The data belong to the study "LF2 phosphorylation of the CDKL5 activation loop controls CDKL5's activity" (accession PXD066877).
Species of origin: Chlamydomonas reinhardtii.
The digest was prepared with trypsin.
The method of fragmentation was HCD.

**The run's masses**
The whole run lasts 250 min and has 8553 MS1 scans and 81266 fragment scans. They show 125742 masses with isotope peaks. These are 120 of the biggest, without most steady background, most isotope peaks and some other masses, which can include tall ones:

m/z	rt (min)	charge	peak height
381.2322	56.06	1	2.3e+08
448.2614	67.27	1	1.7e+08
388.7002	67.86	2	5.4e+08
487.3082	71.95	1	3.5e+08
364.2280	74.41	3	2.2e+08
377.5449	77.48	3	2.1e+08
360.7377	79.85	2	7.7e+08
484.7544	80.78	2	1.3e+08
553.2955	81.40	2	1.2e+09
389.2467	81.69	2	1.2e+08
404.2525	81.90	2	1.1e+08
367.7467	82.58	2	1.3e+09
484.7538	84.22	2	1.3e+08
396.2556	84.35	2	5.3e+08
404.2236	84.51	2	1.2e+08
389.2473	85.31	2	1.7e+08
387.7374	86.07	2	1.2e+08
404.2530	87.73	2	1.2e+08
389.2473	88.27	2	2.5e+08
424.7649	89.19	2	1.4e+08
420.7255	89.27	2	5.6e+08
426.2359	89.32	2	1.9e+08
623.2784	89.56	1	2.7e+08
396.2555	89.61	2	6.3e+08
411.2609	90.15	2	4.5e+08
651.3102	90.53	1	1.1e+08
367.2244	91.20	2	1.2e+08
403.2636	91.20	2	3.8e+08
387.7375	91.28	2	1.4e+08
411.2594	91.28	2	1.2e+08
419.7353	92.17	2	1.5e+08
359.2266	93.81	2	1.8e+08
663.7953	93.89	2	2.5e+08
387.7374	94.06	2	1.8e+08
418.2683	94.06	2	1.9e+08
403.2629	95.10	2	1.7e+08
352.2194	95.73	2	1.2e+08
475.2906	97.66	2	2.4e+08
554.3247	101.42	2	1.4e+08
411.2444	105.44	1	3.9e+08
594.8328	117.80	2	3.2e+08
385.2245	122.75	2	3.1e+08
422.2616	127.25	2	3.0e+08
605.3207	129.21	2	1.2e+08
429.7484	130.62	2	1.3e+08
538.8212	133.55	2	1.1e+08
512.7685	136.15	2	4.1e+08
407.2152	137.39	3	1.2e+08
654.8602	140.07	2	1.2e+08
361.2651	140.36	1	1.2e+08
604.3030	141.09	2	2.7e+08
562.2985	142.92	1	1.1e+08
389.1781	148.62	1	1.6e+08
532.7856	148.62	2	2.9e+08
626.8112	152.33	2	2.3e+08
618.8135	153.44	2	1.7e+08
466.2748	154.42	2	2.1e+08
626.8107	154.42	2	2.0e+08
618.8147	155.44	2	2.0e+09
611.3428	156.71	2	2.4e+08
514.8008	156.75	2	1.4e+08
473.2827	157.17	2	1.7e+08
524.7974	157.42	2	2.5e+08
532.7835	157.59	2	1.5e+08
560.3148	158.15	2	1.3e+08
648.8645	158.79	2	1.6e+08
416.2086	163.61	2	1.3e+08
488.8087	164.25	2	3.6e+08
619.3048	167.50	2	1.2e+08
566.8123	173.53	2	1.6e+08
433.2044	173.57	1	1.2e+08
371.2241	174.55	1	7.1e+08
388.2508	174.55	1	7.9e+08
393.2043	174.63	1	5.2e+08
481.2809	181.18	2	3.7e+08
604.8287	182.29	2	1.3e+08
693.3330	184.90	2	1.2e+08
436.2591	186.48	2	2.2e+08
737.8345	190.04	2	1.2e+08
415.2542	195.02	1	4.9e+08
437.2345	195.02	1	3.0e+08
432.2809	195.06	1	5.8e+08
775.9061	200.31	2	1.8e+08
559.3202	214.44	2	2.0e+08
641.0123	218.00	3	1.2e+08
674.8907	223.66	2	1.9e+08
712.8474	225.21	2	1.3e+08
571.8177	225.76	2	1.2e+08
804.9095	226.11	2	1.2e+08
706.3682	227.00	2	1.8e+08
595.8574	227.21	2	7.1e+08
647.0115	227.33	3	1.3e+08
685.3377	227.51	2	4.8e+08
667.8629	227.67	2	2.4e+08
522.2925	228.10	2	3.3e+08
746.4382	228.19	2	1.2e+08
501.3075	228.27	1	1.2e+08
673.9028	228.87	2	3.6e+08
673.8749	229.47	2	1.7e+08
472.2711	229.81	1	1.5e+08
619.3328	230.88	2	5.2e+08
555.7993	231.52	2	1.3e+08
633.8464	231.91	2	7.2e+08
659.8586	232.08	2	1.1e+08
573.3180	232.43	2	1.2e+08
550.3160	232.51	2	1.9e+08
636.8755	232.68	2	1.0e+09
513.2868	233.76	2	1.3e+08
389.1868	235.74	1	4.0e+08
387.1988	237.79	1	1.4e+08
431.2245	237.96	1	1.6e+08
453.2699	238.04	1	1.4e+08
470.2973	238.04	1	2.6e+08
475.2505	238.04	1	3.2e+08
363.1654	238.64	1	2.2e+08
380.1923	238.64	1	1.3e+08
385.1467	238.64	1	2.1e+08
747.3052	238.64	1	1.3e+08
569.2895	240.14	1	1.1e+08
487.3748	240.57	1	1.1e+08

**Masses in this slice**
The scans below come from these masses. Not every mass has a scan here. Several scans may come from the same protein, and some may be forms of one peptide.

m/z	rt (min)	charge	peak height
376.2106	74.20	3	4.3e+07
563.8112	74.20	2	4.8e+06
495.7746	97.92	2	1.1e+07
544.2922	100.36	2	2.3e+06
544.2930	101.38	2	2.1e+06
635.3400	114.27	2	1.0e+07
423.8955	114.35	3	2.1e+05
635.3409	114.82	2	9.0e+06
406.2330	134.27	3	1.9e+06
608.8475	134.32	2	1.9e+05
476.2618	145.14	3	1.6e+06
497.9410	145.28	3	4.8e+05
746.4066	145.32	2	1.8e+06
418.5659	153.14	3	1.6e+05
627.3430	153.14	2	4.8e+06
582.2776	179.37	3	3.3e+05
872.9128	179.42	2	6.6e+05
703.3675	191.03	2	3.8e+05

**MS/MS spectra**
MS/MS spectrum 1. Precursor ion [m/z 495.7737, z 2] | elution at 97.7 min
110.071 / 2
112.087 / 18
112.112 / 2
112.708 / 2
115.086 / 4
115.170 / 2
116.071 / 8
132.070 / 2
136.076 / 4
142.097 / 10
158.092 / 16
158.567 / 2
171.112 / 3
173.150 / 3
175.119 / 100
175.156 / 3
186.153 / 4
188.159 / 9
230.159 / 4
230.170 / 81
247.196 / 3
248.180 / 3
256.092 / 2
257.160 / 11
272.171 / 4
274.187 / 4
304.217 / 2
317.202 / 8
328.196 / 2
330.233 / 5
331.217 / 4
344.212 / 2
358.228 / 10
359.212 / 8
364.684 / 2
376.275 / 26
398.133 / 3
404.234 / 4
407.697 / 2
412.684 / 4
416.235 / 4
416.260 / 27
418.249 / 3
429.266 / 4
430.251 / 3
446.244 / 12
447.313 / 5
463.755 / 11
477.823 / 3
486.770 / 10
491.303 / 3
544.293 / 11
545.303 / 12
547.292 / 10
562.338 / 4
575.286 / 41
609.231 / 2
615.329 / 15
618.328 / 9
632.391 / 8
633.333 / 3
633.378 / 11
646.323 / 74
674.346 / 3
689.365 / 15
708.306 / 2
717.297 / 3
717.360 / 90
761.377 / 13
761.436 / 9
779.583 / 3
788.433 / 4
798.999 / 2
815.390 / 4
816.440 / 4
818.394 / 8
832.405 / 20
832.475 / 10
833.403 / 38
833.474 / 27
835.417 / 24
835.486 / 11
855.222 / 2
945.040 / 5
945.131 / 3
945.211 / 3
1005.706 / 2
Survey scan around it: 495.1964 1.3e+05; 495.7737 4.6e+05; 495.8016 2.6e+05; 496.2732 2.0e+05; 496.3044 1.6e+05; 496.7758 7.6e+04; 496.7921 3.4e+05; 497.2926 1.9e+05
Peptide call: (tmt)-SEEAAVR
Probability: 99%
Alternatives: none
Protein: Flagellar protofilament ribbon protein (RIB43a, Q9M6B0)
Fragment annotation:
m/z 112.087: imm R-NH3
m/z 158.092: y1-NH3+
m/z 171.112: internal AV
m/z 175.119: y1+
m/z 230.170: tag ion
m/z 257.160: y2-NH3+
m/z 274.187: y2+
m/z 317.202: b1+
m/z 328.196: y3-NH3+
m/z 416.260: y4+
m/z 418.249: a2+
m/z 446.244: b2+
m/z 486.770: precursor-H2O++
m/z 545.303: y5+
m/z 547.292: a3+
m/z 575.286: b3+
m/z 618.328: a4+
m/z 646.323: b4+
m/z 674.346: y6+
m/z 689.365: a5+
m/z 717.360: b5+

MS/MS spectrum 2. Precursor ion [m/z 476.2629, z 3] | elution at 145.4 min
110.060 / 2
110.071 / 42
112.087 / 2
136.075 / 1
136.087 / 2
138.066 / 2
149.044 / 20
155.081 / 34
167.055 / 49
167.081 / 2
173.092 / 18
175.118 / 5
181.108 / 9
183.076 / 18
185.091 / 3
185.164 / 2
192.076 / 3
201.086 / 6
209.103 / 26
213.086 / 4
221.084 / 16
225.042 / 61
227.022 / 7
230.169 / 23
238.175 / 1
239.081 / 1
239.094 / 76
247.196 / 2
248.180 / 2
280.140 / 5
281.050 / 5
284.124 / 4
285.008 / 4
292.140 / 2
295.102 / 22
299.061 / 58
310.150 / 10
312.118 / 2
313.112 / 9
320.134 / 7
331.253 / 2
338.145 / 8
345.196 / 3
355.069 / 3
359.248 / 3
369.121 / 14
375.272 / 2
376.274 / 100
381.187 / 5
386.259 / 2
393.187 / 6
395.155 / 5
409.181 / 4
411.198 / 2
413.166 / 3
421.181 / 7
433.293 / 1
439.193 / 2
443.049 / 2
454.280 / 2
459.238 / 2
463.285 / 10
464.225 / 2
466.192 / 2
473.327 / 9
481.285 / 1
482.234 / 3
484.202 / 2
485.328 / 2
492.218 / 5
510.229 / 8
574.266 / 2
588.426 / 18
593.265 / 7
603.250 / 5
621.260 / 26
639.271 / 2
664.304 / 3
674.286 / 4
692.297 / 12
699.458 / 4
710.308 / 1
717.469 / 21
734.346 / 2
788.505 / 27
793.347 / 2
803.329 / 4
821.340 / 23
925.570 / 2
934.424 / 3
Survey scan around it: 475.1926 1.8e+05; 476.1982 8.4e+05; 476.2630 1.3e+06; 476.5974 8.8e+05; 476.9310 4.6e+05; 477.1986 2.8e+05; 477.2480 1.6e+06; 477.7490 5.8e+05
Peptide call: EAETAHAELVK(tmt)
Probability: 99%
Alternatives: none
Protein: Flagellar protofilament ribbon protein (RIB43a, Q9M6B0)
Fragment annotation:
m/z 110.071: imm H
m/z 173.092: a2+
m/z 183.076: b2-H2O+
m/z 201.086: b2+
m/z 230.169: tag ion
m/z 238.175: y2++
m/z 280.140: internal AHA
m/z 292.140: internal TAH-H2O
m/z 310.150: internal TAH
m/z 312.118: b3-H2O+
m/z 320.134: internal HAE-H2O
m/z 338.145: internal HAE
m/z 359.248: y1-NH3+
m/z 376.274: y1+
m/z 381.187: internal TAHA
m/z 409.181: internal AHAE
m/z 413.166: b4-H2O+
m/z 439.193: internal ETAH
m/z 454.280: y6-H2O++
m/z 463.285: y6++
m/z 484.202: b5-H2O+
m/z 588.426: y3+
m/z 621.260: b6-H2O+
m/z 639.271: b6+
m/z 692.297: b7-H2O+
m/z 699.458: y4-H2O+
m/z 710.308: b7+
m/z 717.469: y4+
m/z 788.505: y5+
m/z 821.340: b8-H2O+
m/z 925.570: y6+
m/z 934.424: b9-H2O+

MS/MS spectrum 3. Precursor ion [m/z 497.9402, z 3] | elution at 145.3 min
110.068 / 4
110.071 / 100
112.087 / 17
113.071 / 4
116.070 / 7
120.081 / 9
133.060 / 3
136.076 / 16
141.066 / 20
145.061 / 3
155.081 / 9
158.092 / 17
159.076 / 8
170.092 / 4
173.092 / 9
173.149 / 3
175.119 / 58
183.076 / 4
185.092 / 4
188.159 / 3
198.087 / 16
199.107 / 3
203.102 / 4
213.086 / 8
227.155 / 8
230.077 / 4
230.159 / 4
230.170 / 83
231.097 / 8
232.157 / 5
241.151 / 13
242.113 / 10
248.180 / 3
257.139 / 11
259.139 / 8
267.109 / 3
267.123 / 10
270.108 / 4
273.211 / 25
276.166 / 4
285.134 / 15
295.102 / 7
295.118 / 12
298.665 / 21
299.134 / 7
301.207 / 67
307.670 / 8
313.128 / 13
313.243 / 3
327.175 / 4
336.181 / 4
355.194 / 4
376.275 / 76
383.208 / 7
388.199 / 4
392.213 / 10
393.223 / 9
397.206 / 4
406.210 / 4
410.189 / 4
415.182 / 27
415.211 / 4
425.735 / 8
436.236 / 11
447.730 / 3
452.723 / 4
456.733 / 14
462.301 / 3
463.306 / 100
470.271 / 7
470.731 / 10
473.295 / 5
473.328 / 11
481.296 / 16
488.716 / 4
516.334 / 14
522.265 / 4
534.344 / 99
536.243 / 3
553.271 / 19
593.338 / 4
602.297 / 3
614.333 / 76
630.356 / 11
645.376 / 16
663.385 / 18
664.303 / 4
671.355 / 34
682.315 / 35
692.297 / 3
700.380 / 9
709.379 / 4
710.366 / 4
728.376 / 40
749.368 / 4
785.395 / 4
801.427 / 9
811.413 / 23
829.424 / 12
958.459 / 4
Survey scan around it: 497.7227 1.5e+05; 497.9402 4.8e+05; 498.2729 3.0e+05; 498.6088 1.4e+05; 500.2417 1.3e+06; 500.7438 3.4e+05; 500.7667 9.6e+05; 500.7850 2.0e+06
Peptide call: (tmt)-APTDGGTEASK(tmt)
Probability: 99%
Alternatives: none
Protein: Uncharacterized protein (CHLRE_07g350350v5, A8IU61)
Fragment annotation:
m/z 141.066: internal GT-H2O
m/z 159.076: internal GT
m/z 199.107: internal PT
m/z 203.102: internal TE-CO
m/z 213.086: internal TE-H2O
m/z 230.077: internal DGG
m/z 230.170: tag ion
m/z 231.097: internal TE
m/z 232.157: y2++
m/z 273.211: a1+
m/z 301.207: b1+
m/z 376.275: y1+
m/z 463.306: y2+
m/z 481.296: b3-H2O+
m/z 516.334: y3-H2O+
m/z 534.344: y3+
m/z 614.333: b4+
m/z 645.376: y4-H2O+
m/z 663.385: y4+
m/z 671.355: b5+
m/z 700.380: a6+
m/z 710.366: b6-H2O+
m/z 728.376: b6+
m/z 801.427: a7+
m/z 811.413: b7-H2O+
m/z 829.424: b7+
m/z 958.459: b8+

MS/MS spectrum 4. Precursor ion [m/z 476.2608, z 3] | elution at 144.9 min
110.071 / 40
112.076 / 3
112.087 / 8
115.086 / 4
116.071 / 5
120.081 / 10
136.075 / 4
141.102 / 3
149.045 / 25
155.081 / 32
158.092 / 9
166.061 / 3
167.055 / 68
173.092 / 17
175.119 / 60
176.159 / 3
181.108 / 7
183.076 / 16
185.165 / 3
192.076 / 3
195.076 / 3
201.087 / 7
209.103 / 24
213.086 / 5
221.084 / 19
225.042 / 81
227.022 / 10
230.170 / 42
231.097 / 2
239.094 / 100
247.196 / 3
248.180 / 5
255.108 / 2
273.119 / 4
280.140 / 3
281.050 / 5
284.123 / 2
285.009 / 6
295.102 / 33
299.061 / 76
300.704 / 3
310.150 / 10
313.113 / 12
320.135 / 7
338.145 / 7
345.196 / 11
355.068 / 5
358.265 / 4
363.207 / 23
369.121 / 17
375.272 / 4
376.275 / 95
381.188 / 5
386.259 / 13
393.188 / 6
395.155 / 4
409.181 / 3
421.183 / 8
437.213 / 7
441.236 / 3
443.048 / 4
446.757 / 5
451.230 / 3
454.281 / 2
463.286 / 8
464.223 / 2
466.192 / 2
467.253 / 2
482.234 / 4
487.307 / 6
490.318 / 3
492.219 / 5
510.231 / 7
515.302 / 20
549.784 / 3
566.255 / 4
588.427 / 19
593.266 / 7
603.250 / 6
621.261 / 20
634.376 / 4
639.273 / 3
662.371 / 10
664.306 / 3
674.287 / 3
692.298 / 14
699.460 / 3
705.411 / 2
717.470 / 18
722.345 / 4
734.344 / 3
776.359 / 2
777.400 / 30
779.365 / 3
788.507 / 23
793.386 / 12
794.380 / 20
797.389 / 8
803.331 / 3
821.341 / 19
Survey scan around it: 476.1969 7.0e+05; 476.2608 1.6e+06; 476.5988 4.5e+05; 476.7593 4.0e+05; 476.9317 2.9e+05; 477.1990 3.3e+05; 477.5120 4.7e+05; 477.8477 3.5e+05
The same precursor as scan 2. Shared peaks include scan 2's b2+, b6+, y1+, y3+, y4+, y5+ and y6++.
Peptide call: EAETAHAELVK(tmt)
Probability: 99%
Alternatives: none
Protein: Flagellar protofilament ribbon protein (RIB43a, Q9M6B0)
Fragment annotation:
m/z 110.071: imm H
m/z 173.092: a2+
m/z 183.076: b2-H2O+
m/z 201.087: b2+
m/z 230.170: tag ion
m/z 280.140: internal AHA
m/z 310.150: internal TAH
m/z 320.135: internal HAE-H2O
m/z 338.145: internal HAE
m/z 358.265: y1-H2O+
m/z 376.275: y1+
m/z 381.188: internal TAHA
m/z 409.181: internal AHAE
m/z 451.230: internal HAEL
m/z 454.281: y6-H2O++
m/z 463.286: y6++
m/z 588.427: y3+
m/z 621.261: b6-H2O+
m/z 639.273: b6+
m/z 692.298: b7-H2O+
m/z 699.460: y4-H2O+
m/z 717.470: y4+
m/z 788.507: y5+
m/z 821.341: b8-H2O+

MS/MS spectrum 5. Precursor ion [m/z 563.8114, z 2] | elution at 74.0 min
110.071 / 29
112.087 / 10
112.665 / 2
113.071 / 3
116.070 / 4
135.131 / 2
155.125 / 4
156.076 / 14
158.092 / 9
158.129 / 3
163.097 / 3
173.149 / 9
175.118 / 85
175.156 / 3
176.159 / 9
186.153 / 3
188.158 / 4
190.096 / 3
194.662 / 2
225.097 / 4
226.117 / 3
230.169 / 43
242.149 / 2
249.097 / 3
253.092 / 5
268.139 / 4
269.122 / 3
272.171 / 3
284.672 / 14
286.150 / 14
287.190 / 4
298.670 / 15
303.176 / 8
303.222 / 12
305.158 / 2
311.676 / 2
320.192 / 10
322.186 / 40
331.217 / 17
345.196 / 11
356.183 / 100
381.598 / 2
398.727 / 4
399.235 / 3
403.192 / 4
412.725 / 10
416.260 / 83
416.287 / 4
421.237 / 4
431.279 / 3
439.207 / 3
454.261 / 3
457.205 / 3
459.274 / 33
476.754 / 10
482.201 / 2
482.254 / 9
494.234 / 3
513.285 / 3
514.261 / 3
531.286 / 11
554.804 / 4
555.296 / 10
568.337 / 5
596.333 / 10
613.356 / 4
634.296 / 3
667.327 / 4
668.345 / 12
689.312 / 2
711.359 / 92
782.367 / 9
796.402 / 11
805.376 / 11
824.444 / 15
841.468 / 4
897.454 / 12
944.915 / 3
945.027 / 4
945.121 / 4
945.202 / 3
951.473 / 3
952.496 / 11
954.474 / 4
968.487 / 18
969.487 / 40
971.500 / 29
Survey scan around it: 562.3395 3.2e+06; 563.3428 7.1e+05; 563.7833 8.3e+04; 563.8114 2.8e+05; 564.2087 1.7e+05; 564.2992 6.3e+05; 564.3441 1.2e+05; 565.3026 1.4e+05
Peptide call: (tmt)-TQHDIQR
Probability: 99%
Alternatives: none
Protein: Flagellar protofilament ribbon protein (RIB43a, Q9M6B0)
Fragment annotation:
m/z 110.071: imm H
m/z 112.087: imm R-NH3
m/z 158.092: y1-NH3+
m/z 175.118: y1+
m/z 225.097: internal HD-CO
m/z 230.169: tag ion
m/z 242.149: internal IQ
m/z 253.092: internal HD
m/z 286.150: y2-NH3+
m/z 303.176: y2+
m/z 303.222: a1+
m/z 331.217: b1+
m/z 356.183: b4++
m/z 399.235: y3-NH3+
m/z 412.725: b5++
m/z 416.260: y3+
m/z 431.279: a2+
m/z 459.274: b2+
m/z 476.754: b6++
m/z 494.234: internal QHDI
m/z 514.261: y4-NH3+
m/z 531.286: y4+
m/z 554.804: precursor-H2O++
m/z 555.296: precursor-NH3++
m/z 568.337: a3+
m/z 596.333: b3+
m/z 668.345: y5+
m/z 711.359: b4+
m/z 796.402: y6+
m/z 824.444: b5+
m/z 952.496: b6+

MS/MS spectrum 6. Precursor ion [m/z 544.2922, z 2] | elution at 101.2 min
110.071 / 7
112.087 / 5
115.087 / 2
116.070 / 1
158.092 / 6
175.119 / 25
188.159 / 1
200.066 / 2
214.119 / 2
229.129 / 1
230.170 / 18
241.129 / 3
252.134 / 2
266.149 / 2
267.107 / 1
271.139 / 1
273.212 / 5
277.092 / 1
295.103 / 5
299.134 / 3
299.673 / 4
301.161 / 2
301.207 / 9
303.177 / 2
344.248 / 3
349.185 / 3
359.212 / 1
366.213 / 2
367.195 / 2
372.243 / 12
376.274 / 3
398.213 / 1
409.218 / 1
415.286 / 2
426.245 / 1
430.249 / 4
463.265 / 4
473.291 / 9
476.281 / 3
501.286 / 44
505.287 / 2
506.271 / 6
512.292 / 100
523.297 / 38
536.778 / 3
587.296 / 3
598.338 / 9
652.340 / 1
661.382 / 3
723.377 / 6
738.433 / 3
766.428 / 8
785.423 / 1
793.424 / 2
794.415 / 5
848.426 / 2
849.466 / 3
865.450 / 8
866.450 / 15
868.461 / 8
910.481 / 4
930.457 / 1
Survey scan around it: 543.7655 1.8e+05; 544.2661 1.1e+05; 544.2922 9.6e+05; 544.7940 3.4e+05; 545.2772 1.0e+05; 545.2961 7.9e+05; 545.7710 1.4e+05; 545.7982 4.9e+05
Peptide call: (tmt)-AAEPPAM(ox)R
Probability: 70%
Alternatives: none
Protein: Uncharacterized protein (CHLRE_07g350350v5, A8IU61), if the peptide is right
Fragment annotation:
m/z 112.087: imm R-NH3
m/z 158.092: y1-NH3+
m/z 175.119: y1+
m/z 230.170: tag ion
m/z 266.149: internal PPA
m/z 273.212: a1+
m/z 301.207: b1+
m/z 344.248: a2+
m/z 372.243: b2+
m/z 426.245: y4-CH4SO+
m/z 473.291: a3+
m/z 501.286: b3+
m/z 512.292: precursor-CH4SO++
m/z 523.297: y5-CH4SO+
m/z 587.296: y5+
m/z 598.338: b4+
m/z 652.340: y6-CH4SO+
m/z 723.377: y7-CH4SO+
m/z 738.433: a6+
m/z 766.428: b6+
m/z 849.466: b7-CH4SO+

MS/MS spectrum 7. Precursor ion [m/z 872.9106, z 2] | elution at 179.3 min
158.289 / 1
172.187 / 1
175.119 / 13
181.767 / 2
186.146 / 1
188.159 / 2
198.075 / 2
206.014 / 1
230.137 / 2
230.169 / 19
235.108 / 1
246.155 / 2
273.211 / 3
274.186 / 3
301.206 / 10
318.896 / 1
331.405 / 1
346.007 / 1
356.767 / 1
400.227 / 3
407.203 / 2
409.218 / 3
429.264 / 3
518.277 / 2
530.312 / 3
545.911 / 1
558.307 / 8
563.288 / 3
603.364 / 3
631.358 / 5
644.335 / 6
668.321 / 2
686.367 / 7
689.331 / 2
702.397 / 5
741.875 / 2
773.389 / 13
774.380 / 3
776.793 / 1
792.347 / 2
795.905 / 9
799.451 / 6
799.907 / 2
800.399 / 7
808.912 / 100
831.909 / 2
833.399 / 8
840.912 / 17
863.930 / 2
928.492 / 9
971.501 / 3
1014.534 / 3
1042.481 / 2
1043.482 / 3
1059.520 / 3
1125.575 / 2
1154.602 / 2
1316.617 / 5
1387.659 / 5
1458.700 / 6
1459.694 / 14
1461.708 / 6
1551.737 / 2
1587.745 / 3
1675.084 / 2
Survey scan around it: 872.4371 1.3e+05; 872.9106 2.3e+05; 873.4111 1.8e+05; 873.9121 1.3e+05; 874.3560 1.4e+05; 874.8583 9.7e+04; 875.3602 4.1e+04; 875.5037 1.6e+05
Peptide call: (tmt)-AQEQLENM(ox)M(ox)YAR
Probability: 85%
Alternatives: none
Protein: Flagellar protofilament ribbon protein (RIB43a, Q9M6B0)
Fragment annotation:
m/z 175.119: y1+
m/z 230.169: tag ion
m/z 246.155: y2+
m/z 273.211: a1+
m/z 301.206: b1+
m/z 409.218: y3+
m/z 429.264: b2+
m/z 530.312: a3+
m/z 558.307: b3+
m/z 686.367: b4+
m/z 799.451: b5+
m/z 840.912: precursor-CH4SO++
m/z 928.492: b6+
m/z 1125.575: b8-CH4SO+
Apparently also in the isolation window: (tmt)-SGSGLAPGDEPSGEVR/2 at m/z 872.44, with y2+ 274.186, b4+ 518.277, b5+ 631.358, y6+ 644.335, b6+ 702.397, b9+ 971.501, y10+ 1042.481

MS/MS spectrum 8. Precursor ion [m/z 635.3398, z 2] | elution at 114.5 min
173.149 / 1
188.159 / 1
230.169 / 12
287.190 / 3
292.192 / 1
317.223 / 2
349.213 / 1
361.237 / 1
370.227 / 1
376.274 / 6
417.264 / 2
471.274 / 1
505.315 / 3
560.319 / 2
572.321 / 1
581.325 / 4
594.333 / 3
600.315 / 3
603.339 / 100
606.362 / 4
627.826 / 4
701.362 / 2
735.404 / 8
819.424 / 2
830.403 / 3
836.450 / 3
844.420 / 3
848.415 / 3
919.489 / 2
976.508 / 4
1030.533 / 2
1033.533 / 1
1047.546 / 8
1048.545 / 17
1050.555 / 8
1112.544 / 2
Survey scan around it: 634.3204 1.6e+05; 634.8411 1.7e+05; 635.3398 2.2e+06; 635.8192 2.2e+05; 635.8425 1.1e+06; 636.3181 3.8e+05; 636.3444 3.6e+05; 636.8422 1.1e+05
Peptide call: (tmt)-GM(ox)TETEK(tmt)
Probability: 90%
Alternatives: none
Protein: Flagellar protofilament ribbon protein (RIB43a, Q9M6B0)
Fragment annotation:
m/z 230.169: tag ion
m/z 287.190: b1+
m/z 370.227: b2-CH4SO+
m/z 376.274: y1+
m/z 471.274: b3-CH4SO+
m/z 505.315: y2+
m/z 600.315: b4-CH4SO+
m/z 603.339: precursor-CH4SO++
m/z 606.362: y3+
m/z 701.362: b5-CH4SO+
m/z 735.404: y4+
m/z 819.424: y5-NH3+
m/z 830.403: b6-CH4SO+
m/z 836.450: y5+
m/z 919.489: y6-CH4SO+

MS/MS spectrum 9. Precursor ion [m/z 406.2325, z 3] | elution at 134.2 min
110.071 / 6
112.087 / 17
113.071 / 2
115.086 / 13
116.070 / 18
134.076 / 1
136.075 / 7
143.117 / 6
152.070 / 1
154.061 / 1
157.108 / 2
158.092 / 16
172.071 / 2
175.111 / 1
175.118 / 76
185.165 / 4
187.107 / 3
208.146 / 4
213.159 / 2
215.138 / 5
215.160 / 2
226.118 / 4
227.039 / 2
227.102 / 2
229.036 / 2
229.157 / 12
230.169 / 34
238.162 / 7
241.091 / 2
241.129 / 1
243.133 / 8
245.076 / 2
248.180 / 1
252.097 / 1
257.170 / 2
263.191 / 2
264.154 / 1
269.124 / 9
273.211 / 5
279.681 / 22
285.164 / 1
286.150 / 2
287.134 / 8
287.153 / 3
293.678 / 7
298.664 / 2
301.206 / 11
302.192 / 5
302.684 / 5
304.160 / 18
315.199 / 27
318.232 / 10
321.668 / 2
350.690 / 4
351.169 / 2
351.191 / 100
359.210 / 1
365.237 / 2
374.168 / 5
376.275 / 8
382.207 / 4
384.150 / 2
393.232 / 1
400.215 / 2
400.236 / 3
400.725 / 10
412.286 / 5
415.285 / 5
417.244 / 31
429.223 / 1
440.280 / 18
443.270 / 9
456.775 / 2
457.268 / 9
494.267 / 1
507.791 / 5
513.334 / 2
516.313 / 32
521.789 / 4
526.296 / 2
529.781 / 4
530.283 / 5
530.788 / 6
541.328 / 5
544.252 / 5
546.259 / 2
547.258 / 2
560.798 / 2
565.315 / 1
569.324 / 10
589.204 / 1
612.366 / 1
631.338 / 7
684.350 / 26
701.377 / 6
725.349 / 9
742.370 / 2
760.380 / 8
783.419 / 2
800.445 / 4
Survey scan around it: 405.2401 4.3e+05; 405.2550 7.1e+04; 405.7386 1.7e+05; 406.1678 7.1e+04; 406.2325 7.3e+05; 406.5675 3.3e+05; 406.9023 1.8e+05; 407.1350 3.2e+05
Peptide call: (tmt)-AREDVLER
Probability: 99%
Alternatives: none
Protein: Uncharacterized protein (CHLRE_07g350350v5, A8IU61)
Fragment annotation:
m/z 112.087: imm R-NH3
m/z 157.108: y1-H2O+
m/z 158.092: y1-NH3+
m/z 175.118: y1+
m/z 185.165: internal VL-CO
m/z 213.159: internal VL
m/z 215.138: internal LE-CO
m/z 229.157: b2++
m/z 230.169: tag ion
m/z 243.133: internal LE
m/z 245.076: internal ED
m/z 273.211: a1+
m/z 285.164: b3-NH3++
m/z 286.150: y2-H2O+
m/z 287.134: y2-NH3+
m/z 293.678: b3++
m/z 301.206: b1+
m/z 304.160: y2+
m/z 351.191: b4++
m/z 400.215: y3-NH3+
m/z 400.725: b5++
m/z 417.244: y3+
m/z 440.280: b2-NH3+
m/z 457.268: b6++
m/z 516.313: y4+
m/z 521.789: b7++
m/z 569.324: b3-NH3+
m/z 631.338: y5+
m/z 684.350: b4-NH3+
m/z 701.377: b4+
m/z 742.370: y6-H2O+
m/z 760.380: y6+
m/z 783.419: b5-NH3+
m/z 800.445: b5+

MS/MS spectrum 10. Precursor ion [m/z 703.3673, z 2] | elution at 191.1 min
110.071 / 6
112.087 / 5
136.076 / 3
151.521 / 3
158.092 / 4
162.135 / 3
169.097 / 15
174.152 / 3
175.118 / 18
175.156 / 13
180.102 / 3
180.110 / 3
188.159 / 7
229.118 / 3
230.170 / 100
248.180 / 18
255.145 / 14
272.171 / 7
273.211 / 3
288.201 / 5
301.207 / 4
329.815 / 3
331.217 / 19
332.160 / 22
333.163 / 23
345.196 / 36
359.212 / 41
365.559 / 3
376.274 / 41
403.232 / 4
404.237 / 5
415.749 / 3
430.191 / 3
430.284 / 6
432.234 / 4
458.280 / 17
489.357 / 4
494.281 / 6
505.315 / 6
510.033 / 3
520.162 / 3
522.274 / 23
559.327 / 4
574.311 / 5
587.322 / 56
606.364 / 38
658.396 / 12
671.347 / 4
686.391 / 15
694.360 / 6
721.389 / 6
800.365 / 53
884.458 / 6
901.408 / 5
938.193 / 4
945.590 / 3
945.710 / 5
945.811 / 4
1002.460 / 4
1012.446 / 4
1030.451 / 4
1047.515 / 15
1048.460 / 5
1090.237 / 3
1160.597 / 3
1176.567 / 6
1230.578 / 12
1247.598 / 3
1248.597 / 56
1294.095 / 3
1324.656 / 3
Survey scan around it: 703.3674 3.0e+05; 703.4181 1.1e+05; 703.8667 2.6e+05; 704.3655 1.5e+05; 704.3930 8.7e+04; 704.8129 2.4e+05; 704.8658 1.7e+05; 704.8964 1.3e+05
Peptide call: (tmt)-EYYDTEK(tmt)
Probability: 99%
Alternatives: none
Protein: Phytoene dehydrogenase (PDS, Q6J213)
Fragment annotation:
m/z 136.076: imm Y
m/z 230.170: tag ion
m/z 331.217: a1+
m/z 359.212: b1+
m/z 376.274: y1+
m/z 494.281: a2+
m/z 505.315: y2+
m/z 522.274: b2+
m/z 606.364: y3+
m/z 694.360: precursor-H2O++
m/z 721.389: y4+
m/z 800.365: b4+
m/z 884.458: y5+
m/z 901.408: b5+
m/z 1002.460: a6+
m/z 1012.446: b6-H2O+
m/z 1030.451: b6+
m/z 1047.515: y6+

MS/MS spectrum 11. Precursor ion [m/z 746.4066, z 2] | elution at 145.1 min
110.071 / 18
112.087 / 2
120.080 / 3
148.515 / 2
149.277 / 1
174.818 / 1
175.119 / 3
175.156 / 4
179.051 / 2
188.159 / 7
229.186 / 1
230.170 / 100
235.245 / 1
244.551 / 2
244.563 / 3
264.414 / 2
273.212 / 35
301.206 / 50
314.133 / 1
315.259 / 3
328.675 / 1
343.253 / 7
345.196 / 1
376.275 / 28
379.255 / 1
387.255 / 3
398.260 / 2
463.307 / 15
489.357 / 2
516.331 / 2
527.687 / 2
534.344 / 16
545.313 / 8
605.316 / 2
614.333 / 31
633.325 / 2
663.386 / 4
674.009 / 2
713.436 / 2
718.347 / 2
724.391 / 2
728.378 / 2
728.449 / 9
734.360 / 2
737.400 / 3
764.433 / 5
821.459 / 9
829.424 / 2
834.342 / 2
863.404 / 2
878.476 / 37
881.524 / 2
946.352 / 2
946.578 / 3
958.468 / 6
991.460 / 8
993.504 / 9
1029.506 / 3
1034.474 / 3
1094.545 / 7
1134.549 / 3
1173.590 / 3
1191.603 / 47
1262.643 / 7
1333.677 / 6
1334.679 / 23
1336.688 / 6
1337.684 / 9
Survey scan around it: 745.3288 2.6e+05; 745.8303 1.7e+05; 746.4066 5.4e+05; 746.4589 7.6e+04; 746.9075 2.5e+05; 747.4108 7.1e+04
Same neutral mass as scan 3, in a different charge state and at about the same time. Shared peaks include that scan's b4+, b6+, b7+, b8+, y1+, y2+, y3+ and y4+.
Peptide call: (tmt)-APTDGGTEASK(tmt)
Probability: 99%
Alternatives: none
Protein: Uncharacterized protein (CHLRE_07g350350v5, A8IU61)
Fragment annotation:
m/z 230.170: tag ion
m/z 273.212: a1+
m/z 301.206: b1+
m/z 314.133: internal PTD
m/z 376.275: y1+
m/z 398.260: b2+
m/z 463.307: y2+
m/z 516.331: y3-H2O+
m/z 534.344: y3+
m/z 614.333: b4+
m/z 663.386: y4+
m/z 728.378: b6+
m/z 737.400: precursor-H2O++
m/z 764.433: y5+
m/z 821.459: y6+
m/z 829.424: b7+
m/z 878.476: y7+
m/z 958.468: b8+
m/z 993.504: y8+
m/z 1029.506: b9+
m/z 1094.545: y9+
m/z 1173.590: y10-H2O+
m/z 1191.603: y10+

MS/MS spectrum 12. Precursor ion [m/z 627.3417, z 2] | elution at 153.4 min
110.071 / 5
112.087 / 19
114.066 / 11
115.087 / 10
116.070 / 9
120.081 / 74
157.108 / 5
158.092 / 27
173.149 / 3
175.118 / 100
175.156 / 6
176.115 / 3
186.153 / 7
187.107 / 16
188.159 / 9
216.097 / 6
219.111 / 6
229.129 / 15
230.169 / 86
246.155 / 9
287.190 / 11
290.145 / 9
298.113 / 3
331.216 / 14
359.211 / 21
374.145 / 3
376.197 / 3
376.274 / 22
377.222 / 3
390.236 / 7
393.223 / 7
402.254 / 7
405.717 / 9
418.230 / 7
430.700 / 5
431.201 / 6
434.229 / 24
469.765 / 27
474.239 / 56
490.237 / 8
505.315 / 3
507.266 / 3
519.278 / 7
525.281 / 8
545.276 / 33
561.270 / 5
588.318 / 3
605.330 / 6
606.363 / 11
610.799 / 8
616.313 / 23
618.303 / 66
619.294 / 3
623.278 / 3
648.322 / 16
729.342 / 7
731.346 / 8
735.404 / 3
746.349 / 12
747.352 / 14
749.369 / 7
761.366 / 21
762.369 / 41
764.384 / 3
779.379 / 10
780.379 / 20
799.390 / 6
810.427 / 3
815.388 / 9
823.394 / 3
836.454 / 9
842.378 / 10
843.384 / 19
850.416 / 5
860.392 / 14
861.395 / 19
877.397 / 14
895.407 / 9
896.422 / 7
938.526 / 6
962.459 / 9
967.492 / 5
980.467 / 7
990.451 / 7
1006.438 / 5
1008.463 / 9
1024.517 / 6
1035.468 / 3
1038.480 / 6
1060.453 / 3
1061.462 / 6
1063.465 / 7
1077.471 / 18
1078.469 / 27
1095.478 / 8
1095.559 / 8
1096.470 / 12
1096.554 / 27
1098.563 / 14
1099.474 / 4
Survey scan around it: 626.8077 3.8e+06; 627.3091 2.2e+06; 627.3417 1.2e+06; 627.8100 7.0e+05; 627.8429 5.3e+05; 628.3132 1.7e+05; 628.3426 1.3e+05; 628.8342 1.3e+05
Relative to scan 8, this peptide measures about 16.00 Da lighter. Recurring here: scan 8's b1+, y1+, y2+, y3+, y4+ and y5+.
Peptide call: (tmt)-GMTETEK(tmt)
Probability: 90%
Alternatives: none
Protein: Flagellar protofilament ribbon protein (RIB43a, Q9M6B0)
Fragment annotation:
m/z 230.169: tag ion
m/z 287.190: b1+
m/z 376.274: y1+
m/z 390.236: a2+
m/z 418.230: b2+
m/z 505.315: y2+
m/z 519.278: b3+
m/z 606.363: y3+
m/z 648.322: b4+
m/z 735.404: y4+
m/z 749.369: b5+
m/z 836.454: y5+
m/z 860.392: b6-H2O+
m/z 967.492: y6+

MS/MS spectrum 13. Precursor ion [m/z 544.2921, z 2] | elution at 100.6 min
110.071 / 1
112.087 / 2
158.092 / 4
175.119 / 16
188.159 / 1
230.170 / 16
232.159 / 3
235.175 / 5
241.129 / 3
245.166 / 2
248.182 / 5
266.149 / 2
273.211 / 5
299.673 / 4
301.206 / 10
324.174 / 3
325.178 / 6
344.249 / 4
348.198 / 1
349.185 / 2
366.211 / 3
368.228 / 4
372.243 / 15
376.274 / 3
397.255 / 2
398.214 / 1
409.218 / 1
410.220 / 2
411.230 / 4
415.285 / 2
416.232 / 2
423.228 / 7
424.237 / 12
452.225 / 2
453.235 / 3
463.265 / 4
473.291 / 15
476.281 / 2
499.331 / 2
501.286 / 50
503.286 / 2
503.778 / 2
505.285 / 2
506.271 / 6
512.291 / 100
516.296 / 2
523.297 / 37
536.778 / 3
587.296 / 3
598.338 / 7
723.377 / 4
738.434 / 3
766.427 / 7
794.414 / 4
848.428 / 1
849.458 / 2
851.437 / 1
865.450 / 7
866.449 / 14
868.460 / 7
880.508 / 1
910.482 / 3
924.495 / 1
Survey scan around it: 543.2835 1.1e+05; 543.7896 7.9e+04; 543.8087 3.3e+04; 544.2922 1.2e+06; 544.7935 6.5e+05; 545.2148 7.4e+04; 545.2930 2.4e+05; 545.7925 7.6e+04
Peptide call: (tmt)-AAEPPAM(ox)R
Probability: 75%
Alternatives: none
Protein: Uncharacterized protein (CHLRE_07g350350v5, A8IU61), if the peptide is right
Fragment annotation:
m/z 112.087: imm R-NH3
m/z 158.092: y1-NH3+
m/z 175.119: y1+
m/z 230.170: tag ion
m/z 266.149: internal PPA
m/z 273.211: a1+
m/z 301.206: b1+
m/z 344.249: a2+
m/z 372.243: b2+
m/z 473.291: a3+
m/z 501.286: b3+
m/z 512.291: precursor-CH4SO++
m/z 523.297: y5-CH4SO+
m/z 587.296: y5+
m/z 598.338: b4+
m/z 723.377: y7-CH4SO+
m/z 738.434: a6+
m/z 766.427: b6+
m/z 849.458: b7-CH4SO+

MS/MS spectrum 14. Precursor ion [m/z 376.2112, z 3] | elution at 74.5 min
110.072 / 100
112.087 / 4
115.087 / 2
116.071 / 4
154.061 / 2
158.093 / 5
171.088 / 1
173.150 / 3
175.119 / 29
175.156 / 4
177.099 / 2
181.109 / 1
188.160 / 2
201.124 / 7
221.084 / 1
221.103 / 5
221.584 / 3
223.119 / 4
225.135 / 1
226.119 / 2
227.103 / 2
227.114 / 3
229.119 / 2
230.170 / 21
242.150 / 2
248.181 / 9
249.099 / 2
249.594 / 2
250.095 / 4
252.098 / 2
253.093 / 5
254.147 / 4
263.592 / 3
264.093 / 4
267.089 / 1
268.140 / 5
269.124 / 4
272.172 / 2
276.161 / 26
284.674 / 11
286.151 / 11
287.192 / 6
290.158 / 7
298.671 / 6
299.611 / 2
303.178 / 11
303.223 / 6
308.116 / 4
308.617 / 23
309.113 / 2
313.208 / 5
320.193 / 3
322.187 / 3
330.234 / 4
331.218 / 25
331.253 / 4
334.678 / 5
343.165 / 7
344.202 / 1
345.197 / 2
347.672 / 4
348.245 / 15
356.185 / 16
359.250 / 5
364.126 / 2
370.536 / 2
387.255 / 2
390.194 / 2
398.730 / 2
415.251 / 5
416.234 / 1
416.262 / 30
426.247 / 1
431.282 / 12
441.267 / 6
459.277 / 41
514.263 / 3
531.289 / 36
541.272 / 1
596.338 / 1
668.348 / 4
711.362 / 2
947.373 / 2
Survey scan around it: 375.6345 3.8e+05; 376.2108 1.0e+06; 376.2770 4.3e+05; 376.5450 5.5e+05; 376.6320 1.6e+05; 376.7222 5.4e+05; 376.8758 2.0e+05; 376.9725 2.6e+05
Same neutral mass as scan 5, at another charge and at about the same time. The peaks in common include that scan's b3+, b4+, b4++, y1+, y2+, y3+, y4+ and y5+.
Peptide call: (tmt)-TQHDIQR
Probability: 99%
Alternatives: none
Protein: Flagellar protofilament ribbon protein (RIB43a, Q9M6B0)
Fragment annotation:
m/z 110.072: imm H
m/z 112.087: imm R-NH3
m/z 158.093: y1-NH3+
m/z 175.119: y1+
m/z 201.124: internal DI-CO
m/z 229.119: internal DI
m/z 230.170: tag ion
m/z 242.150: internal IQ
m/z 253.093: internal HD
m/z 286.151: y2-NH3+
m/z 290.158: b3-NH3++
m/z 298.671: b3++
m/z 303.178: y2+
m/z 303.223: a1+
m/z 331.218: b1+
m/z 334.678: y5++
m/z 347.672: b4-NH3++
m/z 356.185: b4++
m/z 370.536: precursor-NH3+++
m/z 390.194: y6-NH3++
m/z 416.262: y3+
m/z 431.282: a2+
m/z 441.267: b2-H2O+
m/z 459.277: b2+
m/z 514.263: y4-NH3+
m/z 531.289: y4+
m/z 596.338: b3+
m/z 668.348: y5+
m/z 711.362: b4+

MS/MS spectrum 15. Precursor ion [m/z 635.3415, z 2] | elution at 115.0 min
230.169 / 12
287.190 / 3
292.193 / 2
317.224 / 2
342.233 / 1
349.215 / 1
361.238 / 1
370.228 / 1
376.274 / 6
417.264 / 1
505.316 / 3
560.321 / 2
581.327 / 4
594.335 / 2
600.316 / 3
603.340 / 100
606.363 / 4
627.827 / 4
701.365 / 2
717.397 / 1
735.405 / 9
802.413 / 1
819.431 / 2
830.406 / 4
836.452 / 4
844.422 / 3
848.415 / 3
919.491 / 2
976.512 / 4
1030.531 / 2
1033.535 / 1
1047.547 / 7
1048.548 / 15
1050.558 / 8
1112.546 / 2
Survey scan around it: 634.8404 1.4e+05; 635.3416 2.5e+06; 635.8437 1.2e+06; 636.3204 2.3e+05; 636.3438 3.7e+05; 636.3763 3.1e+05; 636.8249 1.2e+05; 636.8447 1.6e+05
Same precursor as scan 8. Recurring here: scan 8's b1+, y1+, y2+, y3+, y4+ and y5+.
Peptide call: (tmt)-GM(ox)TETEK(tmt)
Probability: 90%
Alternatives: none
Protein: Flagellar protofilament ribbon protein (RIB43a, Q9M6B0)
Fragment annotation:
m/z 230.169: tag ion
m/z 287.190: b1+
m/z 370.228: b2-CH4SO+
m/z 376.274: y1+
m/z 505.316: y2+
m/z 600.316: b4-CH4SO+
m/z 603.340: precursor-CH4SO++
m/z 606.363: y3+
m/z 701.365: b5-CH4SO+
m/z 717.397: y4-H2O+
m/z 735.405: y4+
m/z 819.431: y5-NH3+
m/z 830.406: b6-CH4SO+
m/z 836.452: y5+
m/z 919.491: y6-CH4SO+

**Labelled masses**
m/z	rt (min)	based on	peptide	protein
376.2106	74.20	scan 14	(tmt)-TQHDIQR	RIB43a
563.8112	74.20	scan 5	(tmt)-TQHDIQR	RIB43a
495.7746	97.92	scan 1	(tmt)-SEEAAVR	RIB43a
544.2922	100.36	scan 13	(tmt)-AAEPPAM(ox)R (uncertain)	Uncharacterized protein (A8IU61), if the peptide is right
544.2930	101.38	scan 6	(tmt)-AAEPPAM(ox)R (uncertain)	Uncharacterized protein (A8IU61), if the peptide is right
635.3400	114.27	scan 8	(tmt)-GM(ox)TETEK(tmt)	RIB43a
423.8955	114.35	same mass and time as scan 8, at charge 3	(tmt)-GM(ox)TETEK(tmt)	RIB43a
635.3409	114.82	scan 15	(tmt)-GM(ox)TETEK(tmt)	RIB43a
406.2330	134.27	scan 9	(tmt)-AREDVLER	Uncharacterized protein (A8IU61)
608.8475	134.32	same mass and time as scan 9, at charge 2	(tmt)-AREDVLER	Uncharacterized protein (A8IU61)
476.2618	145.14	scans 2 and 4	EAETAHAELVK(tmt)	RIB43a
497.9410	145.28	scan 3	(tmt)-APTDGGTEASK(tmt)	Uncharacterized protein (A8IU61)
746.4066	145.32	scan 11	(tmt)-APTDGGTEASK(tmt)	Uncharacterized protein (A8IU61)
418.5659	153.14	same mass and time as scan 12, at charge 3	(tmt)-GMTETEK(tmt)	RIB43a
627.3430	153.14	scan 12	(tmt)-GMTETEK(tmt)	RIB43a
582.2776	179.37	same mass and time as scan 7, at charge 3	(tmt)-AQEQLENM(ox)M(ox)YAR	RIB43a
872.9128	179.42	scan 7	(tmt)-AQEQLENM(ox)M(ox)YAR	RIB43a
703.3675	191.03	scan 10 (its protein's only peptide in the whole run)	(tmt)-EYYDTEK(tmt)	PDS (rests on one peptide)

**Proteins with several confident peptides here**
- Scans 1, 2, 4, 5, 7, 8, 12, 14 and 15: 5 peptides of Flagellar protofilament ribbon protein (RIB43a, Q9M6B0). These scans cover residues 169-179, 190-196, 265-271 and 290-308 of its 367 residues.
- Scans 3, 9 and 11: 2 peptides of Uncharacterized protein (CHLRE_07g350350v5, A8IU61). These scans cover residues 2-12 and 332-339 of its 1301 residues. Scans 6 and 13 may belong here too.